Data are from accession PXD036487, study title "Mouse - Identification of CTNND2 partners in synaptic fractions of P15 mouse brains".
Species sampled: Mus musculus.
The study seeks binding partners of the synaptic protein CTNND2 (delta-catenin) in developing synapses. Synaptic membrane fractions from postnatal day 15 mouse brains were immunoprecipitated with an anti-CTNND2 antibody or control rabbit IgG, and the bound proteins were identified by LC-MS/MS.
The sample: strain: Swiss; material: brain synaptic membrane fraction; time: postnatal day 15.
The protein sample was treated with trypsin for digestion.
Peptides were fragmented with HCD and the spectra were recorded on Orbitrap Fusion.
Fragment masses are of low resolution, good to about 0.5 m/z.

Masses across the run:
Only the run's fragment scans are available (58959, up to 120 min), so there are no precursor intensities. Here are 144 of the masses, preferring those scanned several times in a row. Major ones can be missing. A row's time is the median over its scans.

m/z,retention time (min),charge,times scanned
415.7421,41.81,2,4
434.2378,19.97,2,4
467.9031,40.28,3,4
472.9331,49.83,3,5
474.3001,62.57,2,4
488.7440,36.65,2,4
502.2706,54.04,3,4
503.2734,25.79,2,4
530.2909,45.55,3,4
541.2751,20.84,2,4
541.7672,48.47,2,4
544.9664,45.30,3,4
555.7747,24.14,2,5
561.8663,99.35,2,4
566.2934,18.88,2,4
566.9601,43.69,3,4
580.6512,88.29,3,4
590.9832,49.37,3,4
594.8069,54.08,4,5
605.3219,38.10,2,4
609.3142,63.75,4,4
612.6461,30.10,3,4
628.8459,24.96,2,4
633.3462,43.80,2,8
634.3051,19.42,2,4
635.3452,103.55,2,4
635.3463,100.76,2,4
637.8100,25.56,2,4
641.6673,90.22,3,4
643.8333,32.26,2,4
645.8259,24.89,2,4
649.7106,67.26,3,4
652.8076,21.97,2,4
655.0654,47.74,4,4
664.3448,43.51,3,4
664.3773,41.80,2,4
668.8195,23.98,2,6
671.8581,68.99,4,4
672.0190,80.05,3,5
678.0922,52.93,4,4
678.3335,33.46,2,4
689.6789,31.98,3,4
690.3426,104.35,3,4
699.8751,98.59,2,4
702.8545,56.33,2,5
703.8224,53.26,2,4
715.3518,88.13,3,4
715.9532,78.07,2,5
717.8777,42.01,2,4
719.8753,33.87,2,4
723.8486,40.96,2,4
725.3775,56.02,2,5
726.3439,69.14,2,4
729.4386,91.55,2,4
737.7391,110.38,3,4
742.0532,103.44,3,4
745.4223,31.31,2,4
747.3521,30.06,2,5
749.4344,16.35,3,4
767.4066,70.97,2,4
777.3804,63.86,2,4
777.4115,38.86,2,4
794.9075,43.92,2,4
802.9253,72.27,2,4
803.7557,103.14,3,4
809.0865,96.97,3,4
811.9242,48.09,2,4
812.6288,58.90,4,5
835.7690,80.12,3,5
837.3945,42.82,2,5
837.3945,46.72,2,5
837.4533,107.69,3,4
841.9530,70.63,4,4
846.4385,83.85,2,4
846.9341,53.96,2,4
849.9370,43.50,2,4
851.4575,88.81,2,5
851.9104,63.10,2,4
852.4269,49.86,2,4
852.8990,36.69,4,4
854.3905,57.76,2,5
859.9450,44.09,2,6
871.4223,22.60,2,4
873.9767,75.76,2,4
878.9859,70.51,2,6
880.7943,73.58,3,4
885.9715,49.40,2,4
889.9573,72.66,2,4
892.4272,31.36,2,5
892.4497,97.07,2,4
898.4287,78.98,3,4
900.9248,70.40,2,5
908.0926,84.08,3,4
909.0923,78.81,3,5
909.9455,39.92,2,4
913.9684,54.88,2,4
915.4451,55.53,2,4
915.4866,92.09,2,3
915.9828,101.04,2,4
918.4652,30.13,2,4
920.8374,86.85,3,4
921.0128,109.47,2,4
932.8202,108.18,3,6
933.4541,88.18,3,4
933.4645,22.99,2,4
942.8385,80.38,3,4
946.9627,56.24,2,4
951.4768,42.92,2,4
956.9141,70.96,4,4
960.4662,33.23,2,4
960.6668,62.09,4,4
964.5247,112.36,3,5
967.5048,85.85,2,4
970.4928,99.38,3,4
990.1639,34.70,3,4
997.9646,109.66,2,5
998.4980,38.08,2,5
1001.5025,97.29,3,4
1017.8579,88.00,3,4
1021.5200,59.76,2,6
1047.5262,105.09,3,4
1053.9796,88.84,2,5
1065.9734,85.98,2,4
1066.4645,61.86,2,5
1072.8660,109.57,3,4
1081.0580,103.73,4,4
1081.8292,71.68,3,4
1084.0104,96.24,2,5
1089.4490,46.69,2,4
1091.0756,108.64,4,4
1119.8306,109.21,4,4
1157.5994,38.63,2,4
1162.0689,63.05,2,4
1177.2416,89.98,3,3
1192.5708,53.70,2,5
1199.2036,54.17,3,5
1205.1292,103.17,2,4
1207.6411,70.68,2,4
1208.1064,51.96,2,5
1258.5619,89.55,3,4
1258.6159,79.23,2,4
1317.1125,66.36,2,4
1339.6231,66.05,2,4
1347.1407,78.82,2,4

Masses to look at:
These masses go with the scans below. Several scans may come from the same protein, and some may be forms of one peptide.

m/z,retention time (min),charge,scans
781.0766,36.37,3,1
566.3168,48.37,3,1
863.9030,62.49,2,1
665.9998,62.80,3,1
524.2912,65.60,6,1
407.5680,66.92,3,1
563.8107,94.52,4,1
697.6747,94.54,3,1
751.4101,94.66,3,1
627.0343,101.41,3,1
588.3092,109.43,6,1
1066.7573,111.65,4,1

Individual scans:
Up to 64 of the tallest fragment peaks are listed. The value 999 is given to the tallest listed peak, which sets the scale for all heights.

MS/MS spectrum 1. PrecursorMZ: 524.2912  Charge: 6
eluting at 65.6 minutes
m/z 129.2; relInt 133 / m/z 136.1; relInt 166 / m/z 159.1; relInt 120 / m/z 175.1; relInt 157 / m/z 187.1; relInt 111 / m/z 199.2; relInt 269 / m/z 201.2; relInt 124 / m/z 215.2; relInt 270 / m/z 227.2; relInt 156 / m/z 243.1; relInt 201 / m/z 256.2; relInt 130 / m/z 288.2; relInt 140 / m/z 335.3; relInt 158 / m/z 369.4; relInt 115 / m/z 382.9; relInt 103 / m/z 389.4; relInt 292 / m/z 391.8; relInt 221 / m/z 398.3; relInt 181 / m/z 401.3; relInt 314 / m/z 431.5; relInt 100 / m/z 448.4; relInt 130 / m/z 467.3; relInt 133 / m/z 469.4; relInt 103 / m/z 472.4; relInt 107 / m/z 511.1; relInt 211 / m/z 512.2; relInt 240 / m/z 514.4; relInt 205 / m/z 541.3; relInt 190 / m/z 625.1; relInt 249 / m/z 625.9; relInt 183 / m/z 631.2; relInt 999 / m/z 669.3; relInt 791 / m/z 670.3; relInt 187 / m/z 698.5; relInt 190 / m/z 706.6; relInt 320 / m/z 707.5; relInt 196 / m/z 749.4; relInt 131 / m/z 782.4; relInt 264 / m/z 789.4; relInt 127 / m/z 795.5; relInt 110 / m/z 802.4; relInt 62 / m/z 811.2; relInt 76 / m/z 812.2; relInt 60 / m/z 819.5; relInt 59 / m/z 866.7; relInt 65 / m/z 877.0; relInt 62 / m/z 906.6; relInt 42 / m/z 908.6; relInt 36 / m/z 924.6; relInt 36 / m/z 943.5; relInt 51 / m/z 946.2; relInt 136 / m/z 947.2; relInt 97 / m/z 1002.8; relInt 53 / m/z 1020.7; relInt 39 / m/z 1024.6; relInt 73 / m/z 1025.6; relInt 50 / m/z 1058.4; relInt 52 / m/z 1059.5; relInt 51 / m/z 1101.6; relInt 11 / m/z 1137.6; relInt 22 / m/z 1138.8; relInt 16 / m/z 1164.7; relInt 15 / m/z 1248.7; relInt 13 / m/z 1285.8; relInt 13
Assignments: 159.1 is b2, 175.1 is y1, 201.2 is y3++, 288.2 is y2, 335.3 is b6++, 391.8 is b7++, 401.3 is y3, 448.4 is b8++, 511.1 is y9++, 514.4 is y4, 541.3 is b5, 631.2 is y17+++, 669.3 is b6, 670.3 is b6 isotope, 698.5 is y6, 706.6 is y19+++, 749.4 is y20+++, 782.4 is b7, 906.6 is y8, 908.6 is y16-H2O++, 946.2 is y17++, 1002.8 is y18++, 1020.7 is y9, 1024.6 is b9, 1025.6 is b9 isotope, 1137.6 is b10
Putative peptide: ASRPEQLLELLGSDHSLHHNHAALILIR - 0.99
Source protein: FAST kinase domain-containing protein 4 (Tbrg4, Q91YM4)

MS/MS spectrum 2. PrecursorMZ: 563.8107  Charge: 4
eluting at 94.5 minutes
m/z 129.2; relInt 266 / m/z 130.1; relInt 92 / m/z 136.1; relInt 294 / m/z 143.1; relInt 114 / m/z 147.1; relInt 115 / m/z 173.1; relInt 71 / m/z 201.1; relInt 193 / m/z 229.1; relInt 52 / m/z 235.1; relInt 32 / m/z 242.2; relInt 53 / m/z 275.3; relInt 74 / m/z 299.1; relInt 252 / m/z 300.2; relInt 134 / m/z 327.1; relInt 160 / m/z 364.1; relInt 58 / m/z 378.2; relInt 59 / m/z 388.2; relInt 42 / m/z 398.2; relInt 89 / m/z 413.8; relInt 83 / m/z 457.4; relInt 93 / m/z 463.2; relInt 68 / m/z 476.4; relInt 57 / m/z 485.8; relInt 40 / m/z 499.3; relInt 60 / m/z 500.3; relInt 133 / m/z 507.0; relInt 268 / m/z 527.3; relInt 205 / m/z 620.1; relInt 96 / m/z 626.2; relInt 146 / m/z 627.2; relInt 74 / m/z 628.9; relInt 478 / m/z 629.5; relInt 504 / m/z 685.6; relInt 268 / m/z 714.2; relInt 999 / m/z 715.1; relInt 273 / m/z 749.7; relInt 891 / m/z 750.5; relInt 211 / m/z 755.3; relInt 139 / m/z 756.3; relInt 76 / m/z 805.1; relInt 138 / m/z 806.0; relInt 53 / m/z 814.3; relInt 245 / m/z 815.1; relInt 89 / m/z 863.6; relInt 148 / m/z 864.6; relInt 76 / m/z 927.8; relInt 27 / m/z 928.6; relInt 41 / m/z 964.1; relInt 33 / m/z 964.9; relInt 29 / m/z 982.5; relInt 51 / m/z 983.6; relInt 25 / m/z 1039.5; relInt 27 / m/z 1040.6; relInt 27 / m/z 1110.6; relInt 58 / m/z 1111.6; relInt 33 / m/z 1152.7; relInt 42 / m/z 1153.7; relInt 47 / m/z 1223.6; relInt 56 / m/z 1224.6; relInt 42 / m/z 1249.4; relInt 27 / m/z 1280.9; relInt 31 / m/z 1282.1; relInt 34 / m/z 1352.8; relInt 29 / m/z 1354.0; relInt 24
Assignments: 129.2 is y1-H2O or y2-H2O++, 136.1 is Imm-Y, 147.1 is y1, 275.3 is y2, 299.1 is a2, 327.1 is b2, 388.2 is y3, 398.2 is b3, 413.8 is b7++ or y10-H2O+++, 457.4 is y11+++, 500.3 is y13+++, 507.0 is y8++, 527.3 is b4, 626.2 is b5, 627.2 is b5 isotope, 628.9 is y10++, 685.6 is y11++, 714.2 is y12++, 749.7 is y13++, 755.3 is b6 or b13++, 805.1 is y14-H2O++, 814.3 is y14++, 863.6 is y15++, 1110.6 is y9-NH3, 1111.6 is y9-NH3 isotope, 1352.8 is y11-NH3, 1354.0 is y11-NH3 isotope
Putative peptide: YYAEVEAGIEDLRELLLKK - 0.99
Source protein: Exocyst complex component 2 (Exoc2, Q9D4H1)

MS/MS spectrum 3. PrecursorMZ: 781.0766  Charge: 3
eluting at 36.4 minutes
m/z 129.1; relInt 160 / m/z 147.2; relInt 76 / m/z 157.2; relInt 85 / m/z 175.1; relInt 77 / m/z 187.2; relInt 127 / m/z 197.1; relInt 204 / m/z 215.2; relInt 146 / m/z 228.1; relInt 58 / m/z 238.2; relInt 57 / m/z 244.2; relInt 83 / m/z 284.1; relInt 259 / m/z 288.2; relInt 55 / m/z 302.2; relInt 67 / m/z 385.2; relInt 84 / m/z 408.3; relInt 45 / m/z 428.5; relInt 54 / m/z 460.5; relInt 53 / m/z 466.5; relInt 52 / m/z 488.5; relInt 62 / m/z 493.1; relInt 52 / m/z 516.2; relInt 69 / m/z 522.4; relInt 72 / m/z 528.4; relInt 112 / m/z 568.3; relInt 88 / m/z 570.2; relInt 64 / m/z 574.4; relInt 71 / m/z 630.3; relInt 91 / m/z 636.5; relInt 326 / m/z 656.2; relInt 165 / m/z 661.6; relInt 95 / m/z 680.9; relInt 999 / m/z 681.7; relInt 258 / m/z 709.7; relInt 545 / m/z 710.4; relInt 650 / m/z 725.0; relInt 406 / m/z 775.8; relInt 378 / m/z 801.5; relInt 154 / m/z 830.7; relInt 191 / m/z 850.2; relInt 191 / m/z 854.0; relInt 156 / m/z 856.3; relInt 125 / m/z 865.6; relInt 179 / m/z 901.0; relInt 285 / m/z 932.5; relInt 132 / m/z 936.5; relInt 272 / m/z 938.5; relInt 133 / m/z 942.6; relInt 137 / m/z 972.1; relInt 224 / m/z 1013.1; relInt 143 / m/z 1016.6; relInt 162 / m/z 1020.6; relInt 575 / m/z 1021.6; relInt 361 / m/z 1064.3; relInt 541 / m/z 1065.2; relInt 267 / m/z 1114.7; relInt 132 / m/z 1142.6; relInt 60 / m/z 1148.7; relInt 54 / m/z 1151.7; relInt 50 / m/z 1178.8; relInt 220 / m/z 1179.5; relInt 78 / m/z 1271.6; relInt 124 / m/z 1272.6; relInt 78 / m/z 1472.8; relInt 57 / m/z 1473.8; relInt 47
Assignments: 129.1 is y1-H2O, 147.2 is y1, 187.2 is a2, 197.1 is b2-H2O, 215.2 is b2, 244.2 is y2, 284.1 is b3-H2O, 302.2 is b3, 528.4 is y5, 574.4 is y11++, 656.2 is y6, 680.9 is y20+++, 709.7 is y21+++, 856.3 is y8, 865.6 is y16++, 901.0 is y17++, 938.5 is a10, 1020.6 is y20++, 1064.3 is y21++, 1114.7 is y22++, 1472.8 is y14, 1473.8 is y14 isotope
Putative peptide: LTSPAAAEKPDLAGYEAQGARPK - 0.99
Source protein: G-protein-signaling modulator 1 (Gpsm1, Q6IR34)

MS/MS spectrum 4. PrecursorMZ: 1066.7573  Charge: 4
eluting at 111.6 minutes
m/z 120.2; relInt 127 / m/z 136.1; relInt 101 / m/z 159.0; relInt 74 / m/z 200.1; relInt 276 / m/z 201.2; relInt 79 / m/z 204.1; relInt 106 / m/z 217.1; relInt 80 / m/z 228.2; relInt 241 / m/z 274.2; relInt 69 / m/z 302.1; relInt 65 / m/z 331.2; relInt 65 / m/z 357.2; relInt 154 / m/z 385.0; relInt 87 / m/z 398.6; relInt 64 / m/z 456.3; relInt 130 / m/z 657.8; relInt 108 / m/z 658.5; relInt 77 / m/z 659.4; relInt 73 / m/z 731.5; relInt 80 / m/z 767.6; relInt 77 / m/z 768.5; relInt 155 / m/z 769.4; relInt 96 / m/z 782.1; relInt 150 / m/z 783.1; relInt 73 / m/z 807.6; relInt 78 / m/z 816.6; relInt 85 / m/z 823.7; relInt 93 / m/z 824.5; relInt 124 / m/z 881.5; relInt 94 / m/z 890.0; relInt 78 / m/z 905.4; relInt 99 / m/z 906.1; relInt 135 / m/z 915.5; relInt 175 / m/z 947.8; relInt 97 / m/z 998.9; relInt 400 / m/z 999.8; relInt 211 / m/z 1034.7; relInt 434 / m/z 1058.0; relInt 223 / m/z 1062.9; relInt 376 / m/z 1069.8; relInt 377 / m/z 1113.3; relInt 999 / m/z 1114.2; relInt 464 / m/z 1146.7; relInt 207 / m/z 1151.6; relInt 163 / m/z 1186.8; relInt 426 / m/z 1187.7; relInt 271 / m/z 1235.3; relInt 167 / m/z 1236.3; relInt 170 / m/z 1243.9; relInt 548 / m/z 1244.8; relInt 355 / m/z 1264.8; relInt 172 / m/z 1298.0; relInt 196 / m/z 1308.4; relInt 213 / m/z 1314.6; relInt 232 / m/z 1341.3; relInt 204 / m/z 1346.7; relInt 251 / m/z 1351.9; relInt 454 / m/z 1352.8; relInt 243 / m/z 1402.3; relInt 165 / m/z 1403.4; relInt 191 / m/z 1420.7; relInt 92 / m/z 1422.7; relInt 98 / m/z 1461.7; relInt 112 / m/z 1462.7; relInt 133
Assignments: 120.2 is Imm-F, 136.1 is Imm-Y, 159.0 is Imm-W, 200.1 is a2, 228.2 is b2, 357.2 is b3, 456.3 is b4, 657.8 is b12++, 731.5 is b13++, 767.6 is y13++, 782.1 is b14++, 890.0 is b16++, 905.4 is y15++, 998.9 is y16++, 1069.8 is y18++, 1113.3 is y19++, 1186.8 is y20++, 1243.9 is y21++, 1308.4 is y22++, 1314.6 is b12, 1346.7 is y35+++, 1351.9 is y23++, 1402.3 is y24++, 1420.7 is y12, 1422.7 is b25++, 1461.7 is b13
Putative peptide: NLEVLFHGMSADFTSENFSAAWYLIENHSTTSFEQLK - 0.90
Source protein: Exocyst complex component 2 (Exoc2, Q9D4H1)

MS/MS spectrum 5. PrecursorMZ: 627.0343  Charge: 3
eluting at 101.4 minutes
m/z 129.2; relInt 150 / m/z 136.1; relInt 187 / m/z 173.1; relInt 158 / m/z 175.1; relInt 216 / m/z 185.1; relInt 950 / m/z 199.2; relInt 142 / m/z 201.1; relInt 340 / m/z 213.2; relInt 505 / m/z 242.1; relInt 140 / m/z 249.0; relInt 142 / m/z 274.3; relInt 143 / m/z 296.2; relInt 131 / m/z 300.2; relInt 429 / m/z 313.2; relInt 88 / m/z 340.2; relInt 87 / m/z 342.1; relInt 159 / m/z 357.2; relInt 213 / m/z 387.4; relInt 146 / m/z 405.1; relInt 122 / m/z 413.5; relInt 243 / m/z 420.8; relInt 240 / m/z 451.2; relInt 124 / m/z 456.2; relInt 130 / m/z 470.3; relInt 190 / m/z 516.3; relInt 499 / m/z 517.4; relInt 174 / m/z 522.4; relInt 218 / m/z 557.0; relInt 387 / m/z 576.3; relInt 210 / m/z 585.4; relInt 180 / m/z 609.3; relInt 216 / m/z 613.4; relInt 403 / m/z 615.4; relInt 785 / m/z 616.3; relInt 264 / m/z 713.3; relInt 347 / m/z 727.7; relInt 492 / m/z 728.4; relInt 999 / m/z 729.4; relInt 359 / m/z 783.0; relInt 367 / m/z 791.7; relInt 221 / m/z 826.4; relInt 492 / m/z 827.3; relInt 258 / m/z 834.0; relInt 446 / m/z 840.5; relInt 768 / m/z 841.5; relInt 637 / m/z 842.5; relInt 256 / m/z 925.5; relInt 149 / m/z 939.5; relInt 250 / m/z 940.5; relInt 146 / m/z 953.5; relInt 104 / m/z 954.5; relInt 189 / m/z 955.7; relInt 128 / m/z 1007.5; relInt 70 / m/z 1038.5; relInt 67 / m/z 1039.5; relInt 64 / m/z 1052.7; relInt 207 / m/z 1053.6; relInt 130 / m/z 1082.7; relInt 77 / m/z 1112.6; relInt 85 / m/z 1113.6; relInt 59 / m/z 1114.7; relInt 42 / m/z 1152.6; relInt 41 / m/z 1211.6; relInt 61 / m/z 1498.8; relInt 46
Assignments: 175.1 is y1, 185.1 is a2, 213.2 is b2, 274.3 is y2, 516.3 is y4, 517.4 is y4 isotope, 576.3 is b11++, 615.4 is y5, 616.3 is y5 isotope, 728.4 is y6, 729.4 is y6 isotope, 834.0 is y15++, 841.5 is y7, 842.5 is y7 isotope, 925.5 is b9, 954.5 is y8, 955.7 is y8 isotope, 1038.5 is b10, 1082.7 is y9, 1211.6 is y10, 1498.8 is y13
Putative peptide: VIPAASEEQLLLVELVR - 0.99
Source protein: Protein DOP1A (Dop1a, Q8BL99)

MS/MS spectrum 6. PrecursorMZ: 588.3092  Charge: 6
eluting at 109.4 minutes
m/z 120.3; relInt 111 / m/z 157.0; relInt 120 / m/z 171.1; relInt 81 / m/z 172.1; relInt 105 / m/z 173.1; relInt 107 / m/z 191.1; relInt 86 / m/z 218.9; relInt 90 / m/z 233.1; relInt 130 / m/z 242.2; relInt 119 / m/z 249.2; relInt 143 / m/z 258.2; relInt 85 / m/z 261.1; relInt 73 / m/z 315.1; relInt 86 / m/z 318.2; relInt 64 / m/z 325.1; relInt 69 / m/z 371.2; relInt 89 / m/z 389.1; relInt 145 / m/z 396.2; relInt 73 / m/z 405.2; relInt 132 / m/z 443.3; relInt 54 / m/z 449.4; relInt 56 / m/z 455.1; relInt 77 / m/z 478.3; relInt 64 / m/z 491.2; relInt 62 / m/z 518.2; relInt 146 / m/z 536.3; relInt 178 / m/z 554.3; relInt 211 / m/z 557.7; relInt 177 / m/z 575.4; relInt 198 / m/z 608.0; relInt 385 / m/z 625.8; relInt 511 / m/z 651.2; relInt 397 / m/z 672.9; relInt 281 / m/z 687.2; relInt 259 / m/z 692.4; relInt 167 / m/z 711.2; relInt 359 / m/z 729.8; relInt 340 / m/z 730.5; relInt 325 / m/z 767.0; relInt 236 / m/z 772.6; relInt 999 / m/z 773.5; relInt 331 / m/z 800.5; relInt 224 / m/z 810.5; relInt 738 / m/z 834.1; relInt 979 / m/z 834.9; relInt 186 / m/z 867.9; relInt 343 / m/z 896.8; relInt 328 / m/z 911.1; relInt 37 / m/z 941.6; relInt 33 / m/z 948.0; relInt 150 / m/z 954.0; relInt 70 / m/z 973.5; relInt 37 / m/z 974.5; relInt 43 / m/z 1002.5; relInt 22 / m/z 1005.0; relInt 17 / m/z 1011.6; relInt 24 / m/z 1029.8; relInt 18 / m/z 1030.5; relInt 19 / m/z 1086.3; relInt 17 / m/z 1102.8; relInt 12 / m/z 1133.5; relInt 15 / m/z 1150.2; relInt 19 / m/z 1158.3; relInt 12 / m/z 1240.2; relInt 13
Assignments: nothing assigned
Putative peptide: unidentified

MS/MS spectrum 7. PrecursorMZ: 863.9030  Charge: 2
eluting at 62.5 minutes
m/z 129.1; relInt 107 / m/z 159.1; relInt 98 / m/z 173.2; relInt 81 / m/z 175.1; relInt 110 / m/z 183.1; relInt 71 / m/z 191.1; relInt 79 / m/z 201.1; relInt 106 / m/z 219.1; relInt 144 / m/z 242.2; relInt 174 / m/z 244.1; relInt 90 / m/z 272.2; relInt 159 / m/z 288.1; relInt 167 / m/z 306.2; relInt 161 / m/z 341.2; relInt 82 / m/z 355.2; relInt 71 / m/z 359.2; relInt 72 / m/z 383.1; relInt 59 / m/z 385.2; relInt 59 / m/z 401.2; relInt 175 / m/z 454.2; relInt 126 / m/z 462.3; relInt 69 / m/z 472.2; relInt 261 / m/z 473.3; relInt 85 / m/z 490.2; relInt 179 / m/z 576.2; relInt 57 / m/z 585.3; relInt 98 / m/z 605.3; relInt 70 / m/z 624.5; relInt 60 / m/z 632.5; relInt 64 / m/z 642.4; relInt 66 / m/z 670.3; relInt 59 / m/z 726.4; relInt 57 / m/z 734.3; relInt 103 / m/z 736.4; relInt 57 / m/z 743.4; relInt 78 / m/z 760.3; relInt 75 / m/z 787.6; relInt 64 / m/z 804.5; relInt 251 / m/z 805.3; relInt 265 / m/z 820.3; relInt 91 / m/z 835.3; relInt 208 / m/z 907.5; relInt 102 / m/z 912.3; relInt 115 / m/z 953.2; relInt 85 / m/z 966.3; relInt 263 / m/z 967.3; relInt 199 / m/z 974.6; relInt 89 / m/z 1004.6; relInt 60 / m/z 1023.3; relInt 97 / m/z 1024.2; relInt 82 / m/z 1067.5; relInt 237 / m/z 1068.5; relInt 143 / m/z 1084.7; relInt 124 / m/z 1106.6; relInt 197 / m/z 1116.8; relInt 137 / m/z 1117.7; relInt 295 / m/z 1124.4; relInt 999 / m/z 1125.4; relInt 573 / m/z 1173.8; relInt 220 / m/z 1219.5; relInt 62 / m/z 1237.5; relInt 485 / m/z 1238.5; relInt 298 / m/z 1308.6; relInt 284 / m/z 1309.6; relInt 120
Assignments: 175.1 is y1, 191.1 is a2, 219.1 is b2, 288.1 is b3-H2O, 306.2 is b3, 401.2 is b4-H2O, 462.3 is a5, 472.2 is b5-H2O, 473.3 is b5-H2O isotope, 490.2 is b5, 585.3 is b6-H2O, 605.3 is y5, 632.5 is a7, 642.4 is b7-H2O, 734.3 is y6, 743.4 is b8-H2O, 820.3 is y15++, 835.3 is y7, 966.3 is y8, 967.3 is y8 isotope, 1067.5 is y9, 1068.5 is y9 isotope, 1124.4 is y10, 1125.4 is y10 isotope, 1219.5 is y11-H2O, 1237.5 is y11, 1238.5 is y11 isotope, 1308.6 is y12, 1309.6 is y12 isotope
Putative peptide: SMSLALGTMTEEETAR - 0.99
Source protein: Ankyrin repeat domain-containing protein 63 (Ankrd63, A2ARS0)

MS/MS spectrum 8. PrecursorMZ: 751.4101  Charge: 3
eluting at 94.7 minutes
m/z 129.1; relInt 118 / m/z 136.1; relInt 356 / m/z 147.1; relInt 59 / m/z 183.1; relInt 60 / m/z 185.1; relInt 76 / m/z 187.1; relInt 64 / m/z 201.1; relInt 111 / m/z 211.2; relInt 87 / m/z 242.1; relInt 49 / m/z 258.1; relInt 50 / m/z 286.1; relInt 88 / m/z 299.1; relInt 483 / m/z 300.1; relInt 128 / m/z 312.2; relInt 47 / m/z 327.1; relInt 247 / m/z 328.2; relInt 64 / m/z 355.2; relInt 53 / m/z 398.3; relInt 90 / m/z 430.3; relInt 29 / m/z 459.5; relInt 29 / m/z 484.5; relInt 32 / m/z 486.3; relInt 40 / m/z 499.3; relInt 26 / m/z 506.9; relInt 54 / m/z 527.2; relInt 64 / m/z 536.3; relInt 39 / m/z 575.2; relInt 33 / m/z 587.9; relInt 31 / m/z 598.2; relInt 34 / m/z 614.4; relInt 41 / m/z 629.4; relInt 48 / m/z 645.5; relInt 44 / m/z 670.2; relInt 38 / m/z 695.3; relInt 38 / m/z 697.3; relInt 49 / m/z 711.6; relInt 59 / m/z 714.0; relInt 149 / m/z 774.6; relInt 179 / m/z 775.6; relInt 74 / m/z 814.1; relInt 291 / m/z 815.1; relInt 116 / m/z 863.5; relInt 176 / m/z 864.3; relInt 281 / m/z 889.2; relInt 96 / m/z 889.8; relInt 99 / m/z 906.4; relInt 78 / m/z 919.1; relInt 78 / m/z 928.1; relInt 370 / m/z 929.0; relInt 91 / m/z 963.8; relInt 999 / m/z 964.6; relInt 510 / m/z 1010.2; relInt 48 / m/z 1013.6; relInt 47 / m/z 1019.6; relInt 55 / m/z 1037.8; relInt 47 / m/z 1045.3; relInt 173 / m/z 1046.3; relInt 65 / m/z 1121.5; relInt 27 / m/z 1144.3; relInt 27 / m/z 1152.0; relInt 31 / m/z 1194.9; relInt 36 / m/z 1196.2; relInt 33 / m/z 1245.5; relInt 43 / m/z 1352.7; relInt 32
Same neutral mass as scan 2, at another charge and at about the same time. Recurring here: scan 2's b2, b3, b4, y1, y8++, y12++, y14++ and y15++.
Assignments: 129.1 is y1-H2O, 136.1 is Imm-Y, 147.1 is y1, 258.1 is y2-NH3, 299.1 is a2, 327.1 is b2, 398.3 is b3, 506.9 is y8++, 527.2 is b4, 614.4 is y5, 714.0 is y12++, 814.1 is y14++, 863.5 is y15++, 928.1 is y16++, 963.8 is y17++, 1045.3 is y18++
Putative peptide: YYAEVEAGIEDLRELLLKK - 0.99
Source protein: Exocyst complex component 2 (Exoc2, Q9D4H1)

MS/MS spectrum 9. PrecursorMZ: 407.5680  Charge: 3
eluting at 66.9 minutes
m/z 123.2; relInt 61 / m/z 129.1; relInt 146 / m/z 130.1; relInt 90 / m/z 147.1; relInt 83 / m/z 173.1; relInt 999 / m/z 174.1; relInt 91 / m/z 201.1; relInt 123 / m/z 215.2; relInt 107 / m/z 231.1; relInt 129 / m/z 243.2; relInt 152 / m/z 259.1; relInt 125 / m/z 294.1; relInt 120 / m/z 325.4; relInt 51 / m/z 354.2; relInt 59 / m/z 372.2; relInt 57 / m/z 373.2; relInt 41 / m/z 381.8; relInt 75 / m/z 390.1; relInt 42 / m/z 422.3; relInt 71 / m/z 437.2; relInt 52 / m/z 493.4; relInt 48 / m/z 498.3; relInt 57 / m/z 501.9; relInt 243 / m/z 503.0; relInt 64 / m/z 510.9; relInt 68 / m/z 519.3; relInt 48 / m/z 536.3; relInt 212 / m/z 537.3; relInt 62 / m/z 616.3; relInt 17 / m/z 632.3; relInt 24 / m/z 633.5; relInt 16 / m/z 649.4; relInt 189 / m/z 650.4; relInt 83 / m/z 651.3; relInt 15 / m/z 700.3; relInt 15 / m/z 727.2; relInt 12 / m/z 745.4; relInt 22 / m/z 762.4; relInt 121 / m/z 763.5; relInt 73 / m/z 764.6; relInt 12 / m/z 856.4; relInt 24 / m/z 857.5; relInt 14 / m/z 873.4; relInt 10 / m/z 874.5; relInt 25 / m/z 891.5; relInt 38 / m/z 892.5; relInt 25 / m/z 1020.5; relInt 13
Assignments: 129.1 is y1-H2O, 147.1 is y1, 173.1 is a2, 201.1 is b2, 294.1 is y2, 325.4 is y5++, 381.8 is y6++, 422.3 is y3, 437.2 is y7-H2O++, 501.9 is y8-H2O++, 510.9 is y8++, 519.3 is y4-NH3, 536.3 is y4, 537.3 is y4 isotope, 632.3 is y5-NH3, 649.4 is y5, 650.4 is y5 isotope, 745.4 is y6-NH3, 762.4 is y6, 763.5 is y6 isotope, 874.5 is y7-NH3, 891.5 is y7, 892.5 is y7 isotope, 1020.5 is y8
Putative peptide: SLEELLNKFK - 0.99
Source protein: Exocyst complex component 2 (Exoc2, Q9D4H1)

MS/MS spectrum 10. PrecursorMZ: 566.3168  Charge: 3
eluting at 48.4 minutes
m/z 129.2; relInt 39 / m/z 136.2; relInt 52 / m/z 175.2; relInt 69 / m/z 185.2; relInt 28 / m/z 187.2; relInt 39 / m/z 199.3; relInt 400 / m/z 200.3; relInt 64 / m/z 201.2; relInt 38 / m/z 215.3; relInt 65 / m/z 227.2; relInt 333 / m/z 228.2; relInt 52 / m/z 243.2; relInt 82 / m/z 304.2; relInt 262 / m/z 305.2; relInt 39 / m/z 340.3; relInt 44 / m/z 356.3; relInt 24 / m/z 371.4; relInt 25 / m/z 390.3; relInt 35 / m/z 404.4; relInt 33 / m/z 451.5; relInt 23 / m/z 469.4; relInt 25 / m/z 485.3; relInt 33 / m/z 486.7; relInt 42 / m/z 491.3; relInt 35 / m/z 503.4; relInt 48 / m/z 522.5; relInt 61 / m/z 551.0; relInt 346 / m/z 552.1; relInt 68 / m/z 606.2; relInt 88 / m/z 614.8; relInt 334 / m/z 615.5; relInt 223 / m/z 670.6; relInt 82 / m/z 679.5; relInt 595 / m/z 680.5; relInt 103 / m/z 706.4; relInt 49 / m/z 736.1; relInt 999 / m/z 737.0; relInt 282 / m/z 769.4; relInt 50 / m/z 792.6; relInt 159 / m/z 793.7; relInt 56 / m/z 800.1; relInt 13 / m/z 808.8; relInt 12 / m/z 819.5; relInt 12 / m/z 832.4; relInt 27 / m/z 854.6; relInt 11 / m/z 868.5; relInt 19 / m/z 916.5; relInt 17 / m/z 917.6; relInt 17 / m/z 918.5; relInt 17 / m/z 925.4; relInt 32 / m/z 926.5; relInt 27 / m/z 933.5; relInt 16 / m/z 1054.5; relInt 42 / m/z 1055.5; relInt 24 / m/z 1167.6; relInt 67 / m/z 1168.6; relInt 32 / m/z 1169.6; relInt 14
Assignments: 175.2 is y1, 199.3 is a2, 227.2 is b2, 304.2 is y2, 340.3 is b3, 469.4 is b4, 522.5 is y9++, 551.0 is y10++, 606.2 is y11-H2O++ or y11-NH3++, 614.8 is y11++, 670.6 is y12-H2O++ or y5-H2O, 679.5 is y12++, 736.1 is y13++, 792.6 is y14++
Putative peptide: LLLEQGAAVNLRDER - 0.99
Source protein: Ankyrin repeat domain-containing protein 63 (Ankrd63, A2ARS0)

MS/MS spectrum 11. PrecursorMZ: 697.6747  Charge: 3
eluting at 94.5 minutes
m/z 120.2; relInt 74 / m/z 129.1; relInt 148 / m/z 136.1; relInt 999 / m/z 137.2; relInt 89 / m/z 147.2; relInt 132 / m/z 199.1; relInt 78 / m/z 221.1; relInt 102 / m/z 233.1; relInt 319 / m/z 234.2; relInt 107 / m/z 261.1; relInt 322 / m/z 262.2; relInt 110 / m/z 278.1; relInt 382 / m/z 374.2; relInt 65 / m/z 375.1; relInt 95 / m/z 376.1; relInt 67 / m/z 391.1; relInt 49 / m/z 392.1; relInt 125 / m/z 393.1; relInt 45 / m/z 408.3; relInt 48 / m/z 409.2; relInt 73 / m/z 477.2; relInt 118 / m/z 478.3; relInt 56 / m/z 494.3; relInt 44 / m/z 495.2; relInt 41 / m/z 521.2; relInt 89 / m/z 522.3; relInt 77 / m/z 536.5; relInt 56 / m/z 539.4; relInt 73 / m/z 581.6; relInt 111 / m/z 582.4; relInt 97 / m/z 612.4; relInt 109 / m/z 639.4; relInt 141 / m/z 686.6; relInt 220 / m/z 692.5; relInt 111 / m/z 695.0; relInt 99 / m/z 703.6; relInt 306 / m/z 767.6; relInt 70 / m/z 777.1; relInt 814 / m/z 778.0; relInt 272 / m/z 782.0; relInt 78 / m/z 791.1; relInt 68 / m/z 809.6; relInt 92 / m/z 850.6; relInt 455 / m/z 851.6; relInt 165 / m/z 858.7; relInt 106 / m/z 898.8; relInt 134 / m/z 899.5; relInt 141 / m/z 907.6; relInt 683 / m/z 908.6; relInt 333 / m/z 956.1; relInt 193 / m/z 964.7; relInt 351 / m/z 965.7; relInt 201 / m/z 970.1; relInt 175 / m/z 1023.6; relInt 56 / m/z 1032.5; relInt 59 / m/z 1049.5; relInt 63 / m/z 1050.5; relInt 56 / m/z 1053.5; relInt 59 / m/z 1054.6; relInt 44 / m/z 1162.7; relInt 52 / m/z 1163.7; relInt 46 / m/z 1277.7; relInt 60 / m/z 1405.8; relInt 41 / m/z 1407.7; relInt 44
Assignments: 129.1 is y1-H2O, 136.1 is Imm-Y, 147.2 is y1, 261.1 is y2, 278.1 is b2, 374.2 is b3-H2O, 375.1 is b3-NH3, 391.1 is y3-NH3, 392.1 is b3, 393.1 is b3 isotope, 408.3 is y3, 521.2 is y4 or b4-H2O, 539.4 is b4, 581.6 is y9++, 639.4 is y10++, 703.6 is y11++, 777.1 is y12++, 850.6 is y13++, 907.6 is y14++, 964.7 is y15++, 1032.5 is y8-NH3, 1049.5 is y8, 1162.7 is y9, 1163.7 is y9 isotope, 1277.7 is y10, 1405.8 is y11
Putative peptide: YNNFFQDLAWRDLFNK - 0.99
Source protein: Phosphofurin acidic cluster sorting protein 2 (Pacs2, Q3V3Q7)

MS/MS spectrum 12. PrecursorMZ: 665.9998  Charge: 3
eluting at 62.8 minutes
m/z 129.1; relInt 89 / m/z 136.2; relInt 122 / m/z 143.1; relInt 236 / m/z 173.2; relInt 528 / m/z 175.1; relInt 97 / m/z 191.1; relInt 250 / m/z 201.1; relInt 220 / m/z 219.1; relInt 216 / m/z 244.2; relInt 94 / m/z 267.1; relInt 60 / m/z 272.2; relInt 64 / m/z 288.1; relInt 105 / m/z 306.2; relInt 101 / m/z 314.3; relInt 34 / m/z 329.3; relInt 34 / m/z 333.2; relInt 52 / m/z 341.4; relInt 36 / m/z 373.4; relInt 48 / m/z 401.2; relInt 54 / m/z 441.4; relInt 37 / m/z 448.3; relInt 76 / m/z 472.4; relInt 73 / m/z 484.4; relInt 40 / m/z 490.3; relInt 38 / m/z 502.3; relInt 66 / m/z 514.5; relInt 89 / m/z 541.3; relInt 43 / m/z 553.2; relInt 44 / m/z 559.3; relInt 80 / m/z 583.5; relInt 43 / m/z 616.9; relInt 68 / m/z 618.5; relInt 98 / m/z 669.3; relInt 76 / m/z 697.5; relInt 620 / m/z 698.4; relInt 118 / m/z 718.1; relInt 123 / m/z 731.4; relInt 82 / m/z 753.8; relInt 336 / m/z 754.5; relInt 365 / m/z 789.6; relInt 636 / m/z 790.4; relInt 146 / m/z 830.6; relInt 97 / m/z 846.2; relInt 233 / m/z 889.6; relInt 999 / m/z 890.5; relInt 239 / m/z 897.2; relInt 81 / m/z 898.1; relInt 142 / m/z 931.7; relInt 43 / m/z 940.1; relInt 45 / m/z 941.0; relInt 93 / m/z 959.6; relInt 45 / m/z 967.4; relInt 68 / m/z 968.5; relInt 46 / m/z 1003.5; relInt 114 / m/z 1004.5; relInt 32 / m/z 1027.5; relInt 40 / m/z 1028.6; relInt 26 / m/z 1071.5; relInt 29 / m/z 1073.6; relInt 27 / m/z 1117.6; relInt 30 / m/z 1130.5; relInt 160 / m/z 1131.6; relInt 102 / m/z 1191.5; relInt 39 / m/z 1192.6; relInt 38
Against scan 7, this peptide measures about 269.19 Da heavier. Recurring here: that scan's b2, b3, b5 and y1. Shifted by that mass: that scan's y6 to 1003.5 (y8 here).
Assignments: 175.1 is y1, 191.1 is a2, 219.1 is b2, 288.1 is y2 or b3-H2O, 306.2 is b3, 373.4 is y6++, 401.2 is b4-H2O, 490.3 is b5, 502.3 is y8++, 618.5 is y10++, 669.3 is y11++, 697.5 is y12++, 753.8 is y13++, 789.6 is y14++, 846.2 is y15++ or b16-H2O++, 889.6 is y16++, 1003.5 is y8, 1004.5 is y8 isotope
Putative peptide: SMSLALGTMTEEETARLR - 0.99
Source protein: Ankyrin repeat domain-containing protein 63 (Ankrd63, A2ARS0)

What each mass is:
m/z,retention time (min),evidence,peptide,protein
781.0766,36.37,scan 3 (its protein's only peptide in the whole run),LTSPAAAEKPDLAGYEAQGARPK,Gpsm1 (rests on one peptide)
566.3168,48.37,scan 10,LLLEQGAAVNLRDER,Ankrd63
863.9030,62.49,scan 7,SMSLALGTMTEEETAR,Ankrd63
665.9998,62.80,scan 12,SMSLALGTMTEEETARLR,Ankrd63
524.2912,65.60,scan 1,ASRPEQLLELLGSDHSLHHNHAALILIR,Tbrg4
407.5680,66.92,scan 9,SLEELLNKFK,Exoc2
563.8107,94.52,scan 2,YYAEVEAGIEDLRELLLKK,Exoc2
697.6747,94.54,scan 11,YNNFFQDLAWRDLFNK,Pacs2
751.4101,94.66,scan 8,YYAEVEAGIEDLRELLLKK,Exoc2
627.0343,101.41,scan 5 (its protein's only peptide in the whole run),VIPAASEEQLLLVELVR,Dop1a (rests on one peptide)
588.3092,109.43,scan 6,unassigned,-
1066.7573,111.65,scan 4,NLEVLFHGMSADFTSENFSAAWYLIENHSTTSFEQLK,Exoc2

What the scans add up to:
- Scans 2, 4, 8 and 9: 3 peptides of Exocyst complex component 2 (Exoc2, Q9D4H1). These scans cover residues 148-184, 324-342 and 895-904 of its 924 residues.
- Scans 7, 10 and 12: 3 peptides of Ankyrin repeat domain-containing protein 63 (Ankrd63, A2ARS0). These scans cover residues 69-83 and 266-283 of its 390 residues.